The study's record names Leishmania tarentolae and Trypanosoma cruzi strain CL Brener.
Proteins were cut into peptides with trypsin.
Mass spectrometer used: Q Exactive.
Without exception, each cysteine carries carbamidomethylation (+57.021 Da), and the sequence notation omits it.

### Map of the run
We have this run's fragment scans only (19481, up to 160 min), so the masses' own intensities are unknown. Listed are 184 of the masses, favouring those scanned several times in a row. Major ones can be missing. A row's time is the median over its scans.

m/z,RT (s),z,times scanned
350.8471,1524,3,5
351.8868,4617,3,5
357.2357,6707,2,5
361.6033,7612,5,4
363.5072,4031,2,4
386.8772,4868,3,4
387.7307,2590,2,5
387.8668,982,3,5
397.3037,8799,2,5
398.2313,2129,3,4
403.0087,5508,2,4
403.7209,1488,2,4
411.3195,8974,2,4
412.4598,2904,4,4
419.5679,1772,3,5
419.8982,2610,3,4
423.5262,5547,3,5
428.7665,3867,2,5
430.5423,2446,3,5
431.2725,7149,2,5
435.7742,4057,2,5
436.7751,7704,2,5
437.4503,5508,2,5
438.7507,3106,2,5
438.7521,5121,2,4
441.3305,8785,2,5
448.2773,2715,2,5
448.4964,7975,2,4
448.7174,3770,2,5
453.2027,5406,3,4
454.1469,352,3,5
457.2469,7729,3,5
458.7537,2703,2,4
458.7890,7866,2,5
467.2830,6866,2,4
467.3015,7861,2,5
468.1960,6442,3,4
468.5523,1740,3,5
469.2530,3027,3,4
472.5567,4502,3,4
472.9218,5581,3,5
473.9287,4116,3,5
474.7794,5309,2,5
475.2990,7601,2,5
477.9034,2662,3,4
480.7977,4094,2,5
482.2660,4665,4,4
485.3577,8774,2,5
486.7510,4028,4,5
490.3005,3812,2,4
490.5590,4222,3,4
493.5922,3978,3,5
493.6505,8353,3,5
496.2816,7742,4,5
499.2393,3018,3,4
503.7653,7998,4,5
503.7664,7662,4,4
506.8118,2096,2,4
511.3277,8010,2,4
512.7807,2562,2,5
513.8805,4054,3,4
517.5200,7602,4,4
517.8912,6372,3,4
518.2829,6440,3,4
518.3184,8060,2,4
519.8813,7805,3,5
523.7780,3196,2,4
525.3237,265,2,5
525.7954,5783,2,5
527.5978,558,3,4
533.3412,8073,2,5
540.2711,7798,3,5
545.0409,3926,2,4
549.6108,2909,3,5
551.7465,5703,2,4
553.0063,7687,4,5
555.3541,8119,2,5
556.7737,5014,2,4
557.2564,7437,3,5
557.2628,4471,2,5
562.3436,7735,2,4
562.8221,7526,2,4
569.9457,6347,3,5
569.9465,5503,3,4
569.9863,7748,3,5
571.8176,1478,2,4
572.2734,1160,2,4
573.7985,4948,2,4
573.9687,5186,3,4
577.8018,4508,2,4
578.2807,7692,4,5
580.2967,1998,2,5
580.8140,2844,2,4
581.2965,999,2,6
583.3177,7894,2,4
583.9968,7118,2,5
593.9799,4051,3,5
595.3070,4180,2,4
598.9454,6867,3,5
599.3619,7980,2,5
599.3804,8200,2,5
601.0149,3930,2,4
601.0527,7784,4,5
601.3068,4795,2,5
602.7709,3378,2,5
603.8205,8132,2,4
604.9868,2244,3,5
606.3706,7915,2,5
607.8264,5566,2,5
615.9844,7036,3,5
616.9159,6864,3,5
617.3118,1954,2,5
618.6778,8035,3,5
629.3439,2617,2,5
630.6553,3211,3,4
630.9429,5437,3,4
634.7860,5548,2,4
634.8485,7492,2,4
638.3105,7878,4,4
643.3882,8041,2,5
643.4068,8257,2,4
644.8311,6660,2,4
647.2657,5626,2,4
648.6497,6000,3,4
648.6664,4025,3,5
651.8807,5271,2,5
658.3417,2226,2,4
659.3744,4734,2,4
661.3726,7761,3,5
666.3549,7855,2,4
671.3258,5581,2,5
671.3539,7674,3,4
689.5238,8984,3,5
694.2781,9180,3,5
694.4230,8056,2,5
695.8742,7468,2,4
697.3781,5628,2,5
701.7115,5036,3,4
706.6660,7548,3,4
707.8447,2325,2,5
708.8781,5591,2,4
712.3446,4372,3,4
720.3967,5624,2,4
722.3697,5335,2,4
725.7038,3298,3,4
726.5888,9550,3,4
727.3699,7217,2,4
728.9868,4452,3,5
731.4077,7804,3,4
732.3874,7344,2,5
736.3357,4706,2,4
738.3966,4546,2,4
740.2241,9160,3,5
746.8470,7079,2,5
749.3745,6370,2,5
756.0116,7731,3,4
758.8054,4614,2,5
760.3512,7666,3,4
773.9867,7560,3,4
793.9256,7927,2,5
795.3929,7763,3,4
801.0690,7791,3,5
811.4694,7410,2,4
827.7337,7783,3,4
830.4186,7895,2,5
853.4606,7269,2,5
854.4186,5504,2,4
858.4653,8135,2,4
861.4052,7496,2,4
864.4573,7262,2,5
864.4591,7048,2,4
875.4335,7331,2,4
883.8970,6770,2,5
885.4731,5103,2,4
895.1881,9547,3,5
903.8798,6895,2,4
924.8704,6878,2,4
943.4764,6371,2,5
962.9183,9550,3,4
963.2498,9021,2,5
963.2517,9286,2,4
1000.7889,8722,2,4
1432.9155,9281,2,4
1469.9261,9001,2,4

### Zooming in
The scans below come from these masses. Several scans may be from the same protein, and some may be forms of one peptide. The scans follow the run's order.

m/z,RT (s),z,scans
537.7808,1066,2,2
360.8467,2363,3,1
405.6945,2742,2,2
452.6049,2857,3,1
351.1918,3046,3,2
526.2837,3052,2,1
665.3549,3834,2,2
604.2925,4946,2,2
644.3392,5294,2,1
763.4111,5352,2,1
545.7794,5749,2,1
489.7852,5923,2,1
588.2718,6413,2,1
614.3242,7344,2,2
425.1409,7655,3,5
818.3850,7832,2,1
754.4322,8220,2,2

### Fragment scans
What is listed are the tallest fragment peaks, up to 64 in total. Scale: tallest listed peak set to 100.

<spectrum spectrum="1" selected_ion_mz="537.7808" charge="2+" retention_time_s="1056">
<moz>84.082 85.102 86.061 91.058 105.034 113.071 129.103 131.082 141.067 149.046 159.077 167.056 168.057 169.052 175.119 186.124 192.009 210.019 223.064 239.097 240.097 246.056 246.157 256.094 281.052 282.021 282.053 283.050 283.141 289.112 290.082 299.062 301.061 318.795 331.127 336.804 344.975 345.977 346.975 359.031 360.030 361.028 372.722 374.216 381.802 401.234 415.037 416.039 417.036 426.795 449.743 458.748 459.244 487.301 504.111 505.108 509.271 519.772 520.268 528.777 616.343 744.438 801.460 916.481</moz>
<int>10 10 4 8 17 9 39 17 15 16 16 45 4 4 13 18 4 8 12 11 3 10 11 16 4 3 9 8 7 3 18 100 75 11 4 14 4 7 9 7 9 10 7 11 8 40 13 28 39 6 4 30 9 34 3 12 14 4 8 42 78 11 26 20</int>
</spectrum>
Annotated peaks: immonium K-NH3 (84.082) | a2 (131.082) | b2-H2O (141.067) | b2 (159.077) | y1 (175.119) | y2 (246.157) | b3-H2O (256.094) | b4 (331.127) | y6++ (372.722) | y3 (374.216) | y7++ (401.234) | y8-H2O++ (449.743) | y8++ (458.748) | y4 (487.301) | y9++ (509.271) | precursor-H2O++ (528.777) | y5 (616.343) | y6 (744.438) | y7 (801.460) | y8 (916.481)
First choice: GTDGKELQAR
Match confidence: near certain
Protein: Eukaryotic translation initiation factor 3 (eIF-3) interacting protein, putative (Tc00.1047053508169.90, Q4D5W3, Trypanosoma cruzi)

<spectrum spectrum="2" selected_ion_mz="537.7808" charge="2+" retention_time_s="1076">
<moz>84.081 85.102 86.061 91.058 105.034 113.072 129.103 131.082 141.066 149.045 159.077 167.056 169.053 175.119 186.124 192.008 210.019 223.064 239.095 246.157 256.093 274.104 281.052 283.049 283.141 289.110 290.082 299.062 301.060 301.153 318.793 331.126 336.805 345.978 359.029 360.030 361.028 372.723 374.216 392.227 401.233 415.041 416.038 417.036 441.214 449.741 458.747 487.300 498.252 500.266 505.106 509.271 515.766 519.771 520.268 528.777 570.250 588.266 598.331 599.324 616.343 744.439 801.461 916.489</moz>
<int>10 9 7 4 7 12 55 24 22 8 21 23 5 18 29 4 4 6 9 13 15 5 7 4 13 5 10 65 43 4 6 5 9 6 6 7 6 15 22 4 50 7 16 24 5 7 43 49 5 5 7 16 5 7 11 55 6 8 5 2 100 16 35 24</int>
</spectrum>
The same precursor as scan 1 and at about the same time. Recurring here: scan 1's y5, y6, y6++, y7, y7++, y8, y8++ and y9++.
Annotated peaks: immonium K-NH3 (84.081) | a2 (131.082) | b2-H2O (141.066) | b2 (159.077) | y1 (175.119) | internal GK (186.124) | y2 (246.157) | b3-H2O (256.093) | b3 (274.104) | internal DGK (301.153) | b4 (331.126) | y6++ (372.723) | y3 (374.216) | y7-H2O++ (392.227) | y7++ (401.233) | b5-H2O (441.214) | y8-H2O++ (449.741) | y8++ (458.747) | y4 (487.300) | y9-H2O++ (500.266) | y9++ (509.271) | precursor-H2O++ (528.777) | b6-H2O (570.250) | b6 (588.266) | y5-H2O (598.331) | y5 (616.343) | y6 (744.439) | y7 (801.461) | y8 (916.489)
First choice: GTDGKELQAR
Match confidence: near certain
Protein: Eukaryotic translation initiation factor 3 (eIF-3) interacting protein, putative (Tc00.1047053508169.90, Q4D5W3, Trypanosoma cruzi)

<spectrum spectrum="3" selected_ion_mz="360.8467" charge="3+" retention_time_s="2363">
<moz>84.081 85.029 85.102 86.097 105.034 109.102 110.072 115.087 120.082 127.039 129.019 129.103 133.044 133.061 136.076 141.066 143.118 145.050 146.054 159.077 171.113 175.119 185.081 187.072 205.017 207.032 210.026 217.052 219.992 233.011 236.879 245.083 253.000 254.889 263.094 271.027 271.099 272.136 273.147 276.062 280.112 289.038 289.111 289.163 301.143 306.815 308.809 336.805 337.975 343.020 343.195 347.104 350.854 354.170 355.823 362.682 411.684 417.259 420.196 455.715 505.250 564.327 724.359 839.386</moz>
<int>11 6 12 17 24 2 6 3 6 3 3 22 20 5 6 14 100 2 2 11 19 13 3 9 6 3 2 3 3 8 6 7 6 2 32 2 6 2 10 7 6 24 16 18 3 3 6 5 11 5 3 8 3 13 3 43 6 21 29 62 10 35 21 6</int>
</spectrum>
Annotated peaks: immonium K-NH3 (84.081) | immonium F (120.082) | immonium C(cam) (133.044) | a2 (143.118) | internal AD-CO (159.077) | b2 (171.113) | y1 (175.119) | internal AD (187.072) | y2-NH3 (272.136) | y2 (289.163) | internal ADC (347.104) | y5-NH3++ (354.170) | y5++ (362.682) | y6-NH3++ (411.684) | y3 (417.259) | y6++ (420.196) | y7++ (455.715) | y8++ (505.250) | y4 (564.327) | y5 (724.359) | y6 (839.386)
First choice: AVADCFKNR
Match confidence: near certain
Protein: Eukaryotic translation initiation factor 3 (eIF-3) interacting protein, putative (Tc00.1047053508169.90, Q4D5W3, Trypanosoma cruzi)

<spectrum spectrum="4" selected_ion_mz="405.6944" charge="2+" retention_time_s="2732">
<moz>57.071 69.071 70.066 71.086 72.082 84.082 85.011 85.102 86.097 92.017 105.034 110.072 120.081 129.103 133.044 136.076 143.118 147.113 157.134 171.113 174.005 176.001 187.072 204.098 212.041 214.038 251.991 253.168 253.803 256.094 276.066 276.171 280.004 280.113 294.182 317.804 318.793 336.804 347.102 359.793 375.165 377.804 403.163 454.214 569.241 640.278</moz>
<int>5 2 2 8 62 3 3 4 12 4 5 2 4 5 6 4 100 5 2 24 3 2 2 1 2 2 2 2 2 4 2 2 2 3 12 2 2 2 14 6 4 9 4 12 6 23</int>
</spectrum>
Compared with scan 3, this peptide measures about 270.14 Da lighter. Shared peaks include scan 3's b2. Shifted by that mass: that scan's y3 to 147.113 (y1 here), y4 to 294.182 (y2 here), y5 to 454.214 (y3 here), y6 to 569.241 (y4 here).
Annotated peaks: immonium V (72.082) | immonium K-NH3 (84.082) | immonium F (120.081) | y1-H2O (129.103) | immonium C(cam) (133.044) | a2 (143.118) | y1 (147.113) | b2 (171.113) | internal AD (187.072) | internal DC (276.066) | y2-H2O (276.171) | y2 (294.182) | internal ADC (347.102) | y3 (454.214) | y4 (569.241) | y5 (640.278)
First choice: AVADCFK
Match confidence: near certain
Protein: Eukaryotic translation initiation factor 3 (eIF-3) interacting protein, putative (Tc00.1047053508169.90, Q4D5W3, Trypanosoma cruzi)

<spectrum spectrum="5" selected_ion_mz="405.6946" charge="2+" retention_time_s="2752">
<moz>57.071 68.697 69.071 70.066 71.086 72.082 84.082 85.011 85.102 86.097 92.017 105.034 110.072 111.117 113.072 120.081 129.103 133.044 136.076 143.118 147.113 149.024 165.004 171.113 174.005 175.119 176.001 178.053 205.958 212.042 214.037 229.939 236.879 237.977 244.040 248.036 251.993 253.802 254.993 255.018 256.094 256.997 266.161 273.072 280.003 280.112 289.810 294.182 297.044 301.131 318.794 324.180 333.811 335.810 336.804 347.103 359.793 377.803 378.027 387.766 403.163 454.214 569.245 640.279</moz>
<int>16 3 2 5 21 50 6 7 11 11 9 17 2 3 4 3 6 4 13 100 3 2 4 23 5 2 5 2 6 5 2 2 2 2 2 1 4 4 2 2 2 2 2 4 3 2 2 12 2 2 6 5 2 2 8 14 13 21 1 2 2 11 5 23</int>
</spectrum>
Same precursor as scan 4 and at about the same time. Shared peaks include scan 4's b2, y1, y2, y3, y4 and y5.
Annotated peaks: immonium V (72.082) | immonium K-NH3 (84.082) | immonium F (120.081) | y1-H2O (129.103) | immonium C(cam) (133.044) | a2 (143.118) | y1 (147.113) | b2 (171.113) | y2 (294.182) | internal ADC (347.103) | y3 (454.214) | y4 (569.245) | y5 (640.279)
First choice: AVADCFK
Match confidence: near certain
Protein: Eukaryotic translation initiation factor 3 (eIF-3) interacting protein, putative (Tc00.1047053508169.90, Q4D5W3, Trypanosoma cruzi)

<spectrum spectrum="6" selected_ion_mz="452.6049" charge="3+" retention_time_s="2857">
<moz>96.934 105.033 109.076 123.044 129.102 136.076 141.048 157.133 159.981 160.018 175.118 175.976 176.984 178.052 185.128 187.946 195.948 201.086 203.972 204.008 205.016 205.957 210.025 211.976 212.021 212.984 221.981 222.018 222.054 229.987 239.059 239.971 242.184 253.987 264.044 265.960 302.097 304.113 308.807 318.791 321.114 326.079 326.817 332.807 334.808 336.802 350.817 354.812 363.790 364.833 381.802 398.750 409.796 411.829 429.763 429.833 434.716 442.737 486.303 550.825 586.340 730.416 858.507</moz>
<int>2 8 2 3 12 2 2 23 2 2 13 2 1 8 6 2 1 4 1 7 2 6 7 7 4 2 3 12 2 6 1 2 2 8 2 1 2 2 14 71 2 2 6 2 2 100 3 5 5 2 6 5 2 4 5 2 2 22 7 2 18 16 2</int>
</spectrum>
Annotated peaks: a2 (157.133) | y1 (175.118) | b2 (185.128) | y7++ (429.763) | y8++ (486.303) | y9++ (550.825) | y10++ (586.340) | y6 (730.416) | y7 (858.507)
First choice: ALAELKGQEIKR
Match confidence: near certain
Protein: RNA-binding protein (Tc00.1047053506773.20, Q4DQG1, Trypanosoma cruzi)

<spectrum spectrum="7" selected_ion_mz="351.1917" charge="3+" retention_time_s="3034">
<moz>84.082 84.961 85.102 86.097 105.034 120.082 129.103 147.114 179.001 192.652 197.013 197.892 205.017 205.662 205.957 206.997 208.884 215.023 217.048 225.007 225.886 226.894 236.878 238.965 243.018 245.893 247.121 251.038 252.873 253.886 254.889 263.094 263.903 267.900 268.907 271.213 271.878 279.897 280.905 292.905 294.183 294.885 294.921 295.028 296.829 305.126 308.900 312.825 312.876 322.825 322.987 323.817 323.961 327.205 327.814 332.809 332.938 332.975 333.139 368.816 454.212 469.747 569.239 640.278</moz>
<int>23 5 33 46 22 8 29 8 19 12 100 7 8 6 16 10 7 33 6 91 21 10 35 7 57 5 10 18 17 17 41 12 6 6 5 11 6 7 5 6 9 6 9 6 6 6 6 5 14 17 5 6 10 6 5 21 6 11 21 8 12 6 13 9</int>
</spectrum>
Relative to scan 5, the neutral mass is about 241.18 Da heavier. Shared peaks include that scan's y1, y2, y3, y4 and y5.
Annotated peaks: immonium K-NH3 (84.082) | immonium L/I (86.097) | immonium F (120.082) | y1-H2O (129.103) | y1 (147.114) | y6+++ (247.121) | y2 (294.183) | y3 (454.212) | y8++ (469.747) | y4 (569.239) | y5 (640.278)
First choice: IKAVADCFK
Match confidence: very likely
Protein: Eukaryotic translation initiation factor 3 (eIF-3) interacting protein, putative (Tc00.1047053508169.90, Q4D5W3, Trypanosoma cruzi)

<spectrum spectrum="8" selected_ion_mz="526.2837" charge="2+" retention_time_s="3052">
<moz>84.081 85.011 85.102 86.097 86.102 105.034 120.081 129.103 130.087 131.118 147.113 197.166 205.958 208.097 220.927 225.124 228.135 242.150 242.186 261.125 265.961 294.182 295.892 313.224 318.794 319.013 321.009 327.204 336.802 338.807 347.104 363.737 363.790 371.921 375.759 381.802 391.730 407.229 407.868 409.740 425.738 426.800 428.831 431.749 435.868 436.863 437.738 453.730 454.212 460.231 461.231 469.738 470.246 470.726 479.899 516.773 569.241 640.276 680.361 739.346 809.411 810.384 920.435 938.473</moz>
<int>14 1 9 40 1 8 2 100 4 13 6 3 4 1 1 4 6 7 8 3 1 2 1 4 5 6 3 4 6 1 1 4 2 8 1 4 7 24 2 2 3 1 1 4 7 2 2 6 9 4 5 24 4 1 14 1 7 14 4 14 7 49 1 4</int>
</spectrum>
The same neutral mass as scan 7, in a different charge state and at about the same time. The peaks in common include that scan's y1, y2, y3, y4, y5 and y8++.
Annotated peaks: immonium K-NH3 (84.081) | immonium L/I (86.097) | immonium F (120.081) | y1-H2O (129.103) | y1-NH3 (130.087) | y1 (147.113) | internal AVA (242.150) | b2 (242.186) | y2 (294.182) | b3 (313.224) | internal ADC (347.104) | y3 (454.212) | y8-NH3++ (461.231) | y8++ (469.738) | y4 (569.241) | y5 (640.276) | y6 (739.346) | y7 (810.384) | y8 (938.473)
First choice: IKAVADCFK
Match confidence: near certain
Protein: Eukaryotic translation initiation factor 3 (eIF-3) interacting protein, putative (Tc00.1047053508169.90, Q4D5W3, Trypanosoma cruzi)

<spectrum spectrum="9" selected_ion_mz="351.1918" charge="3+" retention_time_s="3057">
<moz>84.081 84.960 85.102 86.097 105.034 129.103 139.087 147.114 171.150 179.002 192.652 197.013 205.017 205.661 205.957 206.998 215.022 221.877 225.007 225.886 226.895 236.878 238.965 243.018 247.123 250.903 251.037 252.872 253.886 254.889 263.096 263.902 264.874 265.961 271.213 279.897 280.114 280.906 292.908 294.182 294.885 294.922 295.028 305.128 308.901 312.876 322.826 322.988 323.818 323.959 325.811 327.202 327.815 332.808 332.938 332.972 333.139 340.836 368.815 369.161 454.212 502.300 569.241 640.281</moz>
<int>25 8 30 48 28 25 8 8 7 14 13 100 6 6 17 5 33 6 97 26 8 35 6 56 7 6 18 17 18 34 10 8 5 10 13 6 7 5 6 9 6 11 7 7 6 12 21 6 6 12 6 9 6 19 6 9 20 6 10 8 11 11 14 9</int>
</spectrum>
Same precursor as scan 7 and at about the same time. The peaks in common include scan 7's y1, y2, y3, y4, y5 and y6+++.
Annotated peaks: immonium K-NH3 (84.081) | immonium L/I (86.097) | y1-H2O (129.103) | y1 (147.114) | y6+++ (247.123) | y2 (294.182) | y3 (454.212) | y4 (569.241) | y5 (640.281)
First choice: IKAVADCFK
Match confidence: very likely
Protein: Eukaryotic translation initiation factor 3 (eIF-3) interacting protein, putative (Tc00.1047053508169.90, Q4D5W3, Trypanosoma cruzi)

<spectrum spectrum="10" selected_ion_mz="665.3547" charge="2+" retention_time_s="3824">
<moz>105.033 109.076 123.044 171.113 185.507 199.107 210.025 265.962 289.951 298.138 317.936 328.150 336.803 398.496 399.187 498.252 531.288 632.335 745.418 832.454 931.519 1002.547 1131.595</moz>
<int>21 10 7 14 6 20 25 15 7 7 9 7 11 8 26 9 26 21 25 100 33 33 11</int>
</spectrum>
Annotated peaks: a2 (171.113) | b2 (199.107) | internal PEA (298.138) | b3 (328.150) | b4 (399.187) | b5 (498.252) | y5 (531.288) | y6 (632.335) | y7 (745.418) | y8 (832.454) | y9 (931.519) | y10 (1002.547) | y11 (1131.595)
First choice: TPEAVSITPGTTR
Match confidence: near certain
Protein: G domain-containing protein (ECC02_002690, A0A7J6YBE2, Trypanosoma cruzi)

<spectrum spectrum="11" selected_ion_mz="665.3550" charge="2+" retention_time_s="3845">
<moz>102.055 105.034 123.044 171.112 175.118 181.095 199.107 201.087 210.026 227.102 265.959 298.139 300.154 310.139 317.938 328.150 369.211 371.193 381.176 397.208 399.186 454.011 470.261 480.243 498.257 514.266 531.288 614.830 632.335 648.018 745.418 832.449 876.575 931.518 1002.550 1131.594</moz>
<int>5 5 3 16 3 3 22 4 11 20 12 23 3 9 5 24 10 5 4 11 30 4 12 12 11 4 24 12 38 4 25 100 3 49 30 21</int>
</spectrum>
The same precursor as scan 10 and at about the same time. The peaks in common include that scan's b5, y5, y6, y7, y8, y9, y10 and y11.
Annotated peaks: immonium E (102.055) | a2 (171.112) | y1 (175.118) | b2-H2O (181.095) | b2 (199.107) | internal EA (201.087) | internal PE (227.102) | internal PEA (298.139) | a3 (300.154) | b3-H2O (310.139) | b3 (328.150) | internal ITPG (369.211) | a4 (371.193) | b4-H2O (381.176) | internal PEAV (397.208) | b4 (399.186) | a5 (470.261) | b5-H2O (480.243) | b5 (498.257) | y5 (531.288) | y12++ (614.830) | y6 (632.335) | y7 (745.418) | y8 (832.449) | y9 (931.518) | y10 (1002.550) | y11 (1131.594)
First choice: TPEAVSITPGTTR
Match confidence: near certain
Protein: G domain-containing protein (ECC02_002690, A0A7J6YBE2, Trypanosoma cruzi)

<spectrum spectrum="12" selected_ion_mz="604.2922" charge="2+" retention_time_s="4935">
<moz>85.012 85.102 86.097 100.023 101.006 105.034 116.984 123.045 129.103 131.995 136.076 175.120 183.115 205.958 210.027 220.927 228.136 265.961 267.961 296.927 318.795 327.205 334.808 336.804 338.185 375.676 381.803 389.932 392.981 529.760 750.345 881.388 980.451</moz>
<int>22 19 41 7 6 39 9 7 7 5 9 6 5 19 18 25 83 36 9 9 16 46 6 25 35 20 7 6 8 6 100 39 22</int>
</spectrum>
Annotated peaks: immonium L/I (86.097) | immonium Y (136.076) | y1 (175.120) | b2 (228.136) | b3 (327.205) | y2 (338.185) | y6++ (375.676) | y6 (750.345) | y7 (881.388) | y8 (980.451)
First choice: LNVMPAEDYR
Match confidence: near certain
Protein: RNA-binding protein (Tc00.1047053506773.20, Q4DQG1, Trypanosoma cruzi)

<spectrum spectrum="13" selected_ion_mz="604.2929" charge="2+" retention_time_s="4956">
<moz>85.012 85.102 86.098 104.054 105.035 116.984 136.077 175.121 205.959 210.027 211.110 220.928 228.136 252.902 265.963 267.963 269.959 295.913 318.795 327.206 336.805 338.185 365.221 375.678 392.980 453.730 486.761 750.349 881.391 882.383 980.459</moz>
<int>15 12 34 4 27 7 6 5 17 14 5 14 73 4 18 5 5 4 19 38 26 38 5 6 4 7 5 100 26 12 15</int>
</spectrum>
Same precursor as scan 12 and at about the same time. The peaks in common include scan 12's b2, b3, y1, y2, y6, y6++, y7 and y8.
Annotated peaks: immonium L/I (86.098) | immonium M (104.054) | immonium Y (136.077) | y1 (175.121) | b2-NH3 (211.110) | b2 (228.136) | b3 (327.206) | y2 (338.185) | y6++ (375.678) | y6 (750.349) | y7 (881.391) | y8 (980.459)
First choice: LNVMPAEDYR
Match confidence: near certain
Protein: RNA-binding protein (Tc00.1047053506773.20, Q4DQG1, Trypanosoma cruzi)

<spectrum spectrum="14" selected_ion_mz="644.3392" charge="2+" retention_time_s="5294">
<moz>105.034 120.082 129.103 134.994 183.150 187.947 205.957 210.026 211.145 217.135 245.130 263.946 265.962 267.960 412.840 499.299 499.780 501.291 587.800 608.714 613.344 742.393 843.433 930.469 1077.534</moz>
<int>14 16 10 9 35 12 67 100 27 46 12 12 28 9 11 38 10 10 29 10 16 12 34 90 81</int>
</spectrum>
Annotated peaks: immonium F (120.082) | a2 (183.150) | b2 (211.145) | internal PF-CO (217.135) | internal PF (245.130) | y4 (499.299) | y10++ (587.800) | y5 (613.344) | y6 (742.393) | y7 (843.433) | y8 (930.469) | y9 (1077.534)
First choice: LPFSTENPNLR
Match confidence: near certain
Protein: G domain-containing protein (ECC02_002690, A0A7J6YBE2, Trypanosoma cruzi)

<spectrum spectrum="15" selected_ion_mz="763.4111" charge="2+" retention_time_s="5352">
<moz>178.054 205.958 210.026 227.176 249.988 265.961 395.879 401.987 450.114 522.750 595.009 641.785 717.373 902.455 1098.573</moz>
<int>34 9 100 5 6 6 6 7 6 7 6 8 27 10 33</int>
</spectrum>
Annotated peaks: b2 (227.176) | y6 (717.373) | y8 (902.455) | y10 (1098.573)
First choice: LLNSPVNAPVMSQR
Match confidence: very likely
Protein: EngB-type G domain-containing protein (Tc00.1047053511537.60, Q4D4S5, Trypanosoma cruzi)

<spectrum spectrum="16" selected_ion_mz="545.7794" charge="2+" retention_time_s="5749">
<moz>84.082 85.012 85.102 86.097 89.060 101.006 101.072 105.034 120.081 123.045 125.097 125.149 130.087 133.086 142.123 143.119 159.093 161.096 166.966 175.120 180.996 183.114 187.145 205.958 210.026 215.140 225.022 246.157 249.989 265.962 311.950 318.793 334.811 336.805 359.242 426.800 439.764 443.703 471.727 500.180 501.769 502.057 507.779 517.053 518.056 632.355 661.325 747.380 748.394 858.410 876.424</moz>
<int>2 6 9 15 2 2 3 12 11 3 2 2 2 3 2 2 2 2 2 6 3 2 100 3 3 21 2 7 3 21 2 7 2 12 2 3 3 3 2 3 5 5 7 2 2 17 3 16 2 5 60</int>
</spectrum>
Annotated peaks: immonium L/I (86.097) | immonium W (159.093) | y1 (175.120) | a2 (187.145) | b2 (215.140) | y2 (246.157) | y3 (359.242) | y5 (632.355) | y6 (747.380) | y7-H2O (858.410) | y7 (876.424)
First choice: TIEDSWLAR
Match confidence: near certain
Protein: RNA-binding protein, putative (Tc00.1047053506625.70, Q4DUD5, Trypanosoma cruzi)

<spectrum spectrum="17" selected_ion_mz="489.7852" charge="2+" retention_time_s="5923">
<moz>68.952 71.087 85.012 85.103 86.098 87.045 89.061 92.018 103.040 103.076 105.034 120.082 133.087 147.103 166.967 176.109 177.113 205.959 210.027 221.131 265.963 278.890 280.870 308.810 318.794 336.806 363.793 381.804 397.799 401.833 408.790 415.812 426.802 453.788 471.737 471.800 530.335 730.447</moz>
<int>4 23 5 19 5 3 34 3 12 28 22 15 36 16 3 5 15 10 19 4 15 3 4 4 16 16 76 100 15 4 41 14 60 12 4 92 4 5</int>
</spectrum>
Annotated peaks: immonium L/I (86.098) | immonium F (120.082) | a2 (221.131) | y4 (530.335) | y6 (730.447)
First choice: FTSIELIR
Match confidence: toss-up
Protein: Proteasome regulatory non-ATPase subunit 5, putative (Tc00.1047053506977.90, Q4DBY0, Trypanosoma cruzi), if the peptide is right

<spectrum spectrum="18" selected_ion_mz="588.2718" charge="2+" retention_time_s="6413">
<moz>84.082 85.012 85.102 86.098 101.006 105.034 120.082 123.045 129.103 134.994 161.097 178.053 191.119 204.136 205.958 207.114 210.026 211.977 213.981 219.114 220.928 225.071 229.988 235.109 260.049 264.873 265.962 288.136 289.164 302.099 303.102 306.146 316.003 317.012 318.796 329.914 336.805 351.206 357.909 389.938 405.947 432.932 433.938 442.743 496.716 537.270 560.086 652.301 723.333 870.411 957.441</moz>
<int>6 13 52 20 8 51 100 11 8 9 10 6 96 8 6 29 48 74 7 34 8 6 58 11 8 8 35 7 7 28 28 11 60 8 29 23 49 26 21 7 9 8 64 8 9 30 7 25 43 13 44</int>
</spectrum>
Annotated peaks: immonium K-NH3 (84.082) | immonium F (120.082) | y1-H2O (129.103) | a2 (191.119) | y2 (204.136) | b2 (219.114) | b3-H2O (288.136) | internal DGE (302.099) | b3 (306.146) | y3 (351.206) | y5 (537.270) | y6 (652.301) | y7 (723.333) | y8 (870.411) | y9 (957.441)
First choice: AFSFADGEFGK
Match confidence: near certain
Protein: RNA-binding protein (Tc00.1047053506773.20, Q4DQG1, Trypanosoma cruzi)

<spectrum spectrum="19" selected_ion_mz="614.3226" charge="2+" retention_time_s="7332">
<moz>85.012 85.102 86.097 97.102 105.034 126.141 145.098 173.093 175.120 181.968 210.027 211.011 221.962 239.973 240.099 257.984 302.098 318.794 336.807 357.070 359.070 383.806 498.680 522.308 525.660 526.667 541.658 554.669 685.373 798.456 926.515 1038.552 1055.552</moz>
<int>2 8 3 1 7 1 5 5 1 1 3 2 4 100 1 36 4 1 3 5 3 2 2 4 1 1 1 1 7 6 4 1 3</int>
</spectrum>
Annotated peaks: immonium L/I (86.097) | a2 (145.098) | b2 (173.093) | y1 (175.120) | y4 (522.308) | y5 (685.373) | y6 (798.456) | y7 (926.515) | y8 (1055.552)
First choice: TAEQLYSFLR
Match confidence: near certain
Protein: Eukaryotic translation initiation factor 3 (eIF-3) interacting protein, putative (Tc00.1047053508169.90, Q4D5W3, Trypanosoma cruzi)

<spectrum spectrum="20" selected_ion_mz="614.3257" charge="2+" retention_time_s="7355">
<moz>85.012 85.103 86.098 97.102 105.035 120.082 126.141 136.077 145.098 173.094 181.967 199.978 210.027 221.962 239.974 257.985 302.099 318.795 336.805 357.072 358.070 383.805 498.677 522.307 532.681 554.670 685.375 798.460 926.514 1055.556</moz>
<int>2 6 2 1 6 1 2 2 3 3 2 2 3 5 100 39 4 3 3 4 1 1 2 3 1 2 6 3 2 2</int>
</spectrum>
The same precursor as scan 19 and at about the same time. The peaks in common include scan 19's b2, y4, y5, y6, y7 and y8.
Annotated peaks: immonium L/I (86.098) | immonium F (120.082) | immonium Y (136.077) | a2 (145.098) | b2 (173.094) | y4 (522.307) | y5 (685.375) | y6 (798.460) | y7 (926.514) | y8 (1055.556)
First choice: TAEQLYSFLR
Match confidence: very likely
Protein: Eukaryotic translation initiation factor 3 (eIF-3) interacting protein, putative (Tc00.1047053508169.90, Q4D5W3, Trypanosoma cruzi)

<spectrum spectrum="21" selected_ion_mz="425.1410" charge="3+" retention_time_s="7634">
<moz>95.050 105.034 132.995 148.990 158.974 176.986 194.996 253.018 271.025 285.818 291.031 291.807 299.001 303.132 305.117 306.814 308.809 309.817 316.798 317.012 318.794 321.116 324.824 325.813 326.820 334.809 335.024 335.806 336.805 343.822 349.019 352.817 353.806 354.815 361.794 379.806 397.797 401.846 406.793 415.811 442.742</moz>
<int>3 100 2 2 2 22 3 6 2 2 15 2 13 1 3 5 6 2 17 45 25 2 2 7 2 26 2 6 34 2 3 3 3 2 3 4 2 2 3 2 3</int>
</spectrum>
Annotated peaks: nothing assigned
First choice: no peptide assigned

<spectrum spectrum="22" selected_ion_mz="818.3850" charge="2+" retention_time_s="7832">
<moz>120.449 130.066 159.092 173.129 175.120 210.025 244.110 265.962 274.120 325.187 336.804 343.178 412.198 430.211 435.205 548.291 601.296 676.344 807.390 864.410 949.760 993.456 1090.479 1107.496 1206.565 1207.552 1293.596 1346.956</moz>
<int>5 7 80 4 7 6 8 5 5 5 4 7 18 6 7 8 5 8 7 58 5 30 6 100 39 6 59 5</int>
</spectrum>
Annotated peaks: immonium W (159.092) | y1 (175.120) | internal GW (244.110) | internal WS (274.120) | b3 (343.178) | b4-H2O (412.198) | b4 (430.211) | y3 (435.205) | y4 (548.291) | y5 (676.344) | y6 (807.390) | y7 (864.410) | y8 (993.456) | y9-NH3 (1090.479) | y9 (1107.496) | y10 (1206.565) | y11 (1293.596)
First choice: VGWSVNEGMQLMER
Match confidence: near certain
Protein: Eukaryotic translation initiation factor 3 (eIF-3) interacting protein, putative (Tc00.1047053508169.90, Q4D5W3, Trypanosoma cruzi)

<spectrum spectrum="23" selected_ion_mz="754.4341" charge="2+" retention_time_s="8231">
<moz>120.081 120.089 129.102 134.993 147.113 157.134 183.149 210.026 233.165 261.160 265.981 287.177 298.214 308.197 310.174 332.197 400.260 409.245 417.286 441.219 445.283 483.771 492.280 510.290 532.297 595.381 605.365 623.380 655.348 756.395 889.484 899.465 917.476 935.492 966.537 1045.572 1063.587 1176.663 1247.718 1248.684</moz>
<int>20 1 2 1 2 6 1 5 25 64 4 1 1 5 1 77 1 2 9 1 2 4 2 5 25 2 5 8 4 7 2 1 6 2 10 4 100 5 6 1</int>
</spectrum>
Annotated peaks: immonium F (120.081) | y1-H2O (129.102) | y1 (147.113) | a2 (233.165) | b2 (261.160) | internal LAI (298.214) | internal IPP (308.197) | y2 (310.174) | b3 (332.197) | internal PPIT (409.245) | a4 (417.286) | y3 (441.219) | b4 (445.283) | y8++ (483.771) | internal PPITT (510.290) | y9++ (532.297) | internal PPITTI (623.380) | y5 (655.348) | y6 (756.395) | y8 (966.537) | y9-H2O (1045.572) | y9 (1063.587) | y10 (1176.663) | y11 (1247.718)
First choice: FLAIPPITTIMYK
Match confidence: near certain
Protein: Eukaryotic translation initiation factor 3 (eIF-3) interacting protein, putative (Tc00.1047053508169.90, Q4D5W3, Trypanosoma cruzi)

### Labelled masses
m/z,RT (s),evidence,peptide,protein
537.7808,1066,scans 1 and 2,GTDGKELQAR,"Eukaryotic translation initiation factor 3 (eIF-3) interacting protein, putative (Q4D5W3)"
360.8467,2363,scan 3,AVADCFKNR,"Eukaryotic translation initiation factor 3 (eIF-3) interacting protein, putative (Q4D5W3)"
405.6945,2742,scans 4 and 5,AVADCFK,"Eukaryotic translation initiation factor 3 (eIF-3) interacting protein, putative (Q4D5W3)"
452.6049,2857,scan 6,ALAELKGQEIKR,RNA-binding protein (Q4DQG1)
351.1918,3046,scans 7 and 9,IKAVADCFK,"Eukaryotic translation initiation factor 3 (eIF-3) interacting protein, putative (Q4D5W3)"
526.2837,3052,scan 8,IKAVADCFK,"Eukaryotic translation initiation factor 3 (eIF-3) interacting protein, putative (Q4D5W3)"
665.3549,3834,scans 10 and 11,TPEAVSITPGTTR,G domain-containing protein (A0A7J6YBE2)
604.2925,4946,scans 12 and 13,LNVMPAEDYR,RNA-binding protein (Q4DQG1)
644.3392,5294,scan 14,LPFSTENPNLR,G domain-containing protein (A0A7J6YBE2)
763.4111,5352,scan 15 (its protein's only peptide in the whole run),LLNSPVNAPVMSQR,EngB-type G domain-containing protein (Q4D4S5) (rests on one peptide)
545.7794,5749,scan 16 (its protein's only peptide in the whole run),TIEDSWLAR,"RNA-binding protein, putative (Q4DUD5) (rests on one peptide)"
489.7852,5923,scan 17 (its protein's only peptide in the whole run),FTSIELIR (only a guess),"Proteasome regulatory non-ATPase subunit 5, putative (Q4DBY0), if the peptide is right (rests on one peptide)"
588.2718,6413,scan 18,AFSFADGEFGK,RNA-binding protein (Q4DQG1)
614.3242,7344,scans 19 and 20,TAEQLYSFLR,"Eukaryotic translation initiation factor 3 (eIF-3) interacting protein, putative (Q4D5W3)"
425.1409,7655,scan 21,unlabelled,-
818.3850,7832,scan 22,VGWSVNEGMQLMER,"Eukaryotic translation initiation factor 3 (eIF-3) interacting protein, putative (Q4D5W3)"
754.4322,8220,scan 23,FLAIPPITTIMYK,"Eukaryotic translation initiation factor 3 (eIF-3) interacting protein, putative (Q4D5W3)"

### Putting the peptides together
- Scans 1, 2, 3, 4, 5, 7, 8, 9, 19, 20, 22 and 23: 7 peptides of Eukaryotic translation initiation factor 3 (eIF-3) interacting protein, putative (Tc00.1047053508169.90, Q4D5W3, Trypanosoma cruzi). These scans cover residues 65-85, 149-162 and 339-361 of its 489 residues.
- Scans 6, 12, 13 and 18: 3 peptides of RNA-binding protein (Tc00.1047053506773.20, Q4DQG1, Trypanosoma cruzi). These scans cover residues 187-196, 221-232 and 307-317 of its 363 residues.
- Scans 10, 11 and 14: 2 peptides of G domain-containing protein (ECC02_002690, A0A7J6YBE2, Trypanosoma cruzi). These scans cover residues 83-93 and 201-213 of its 452 residues.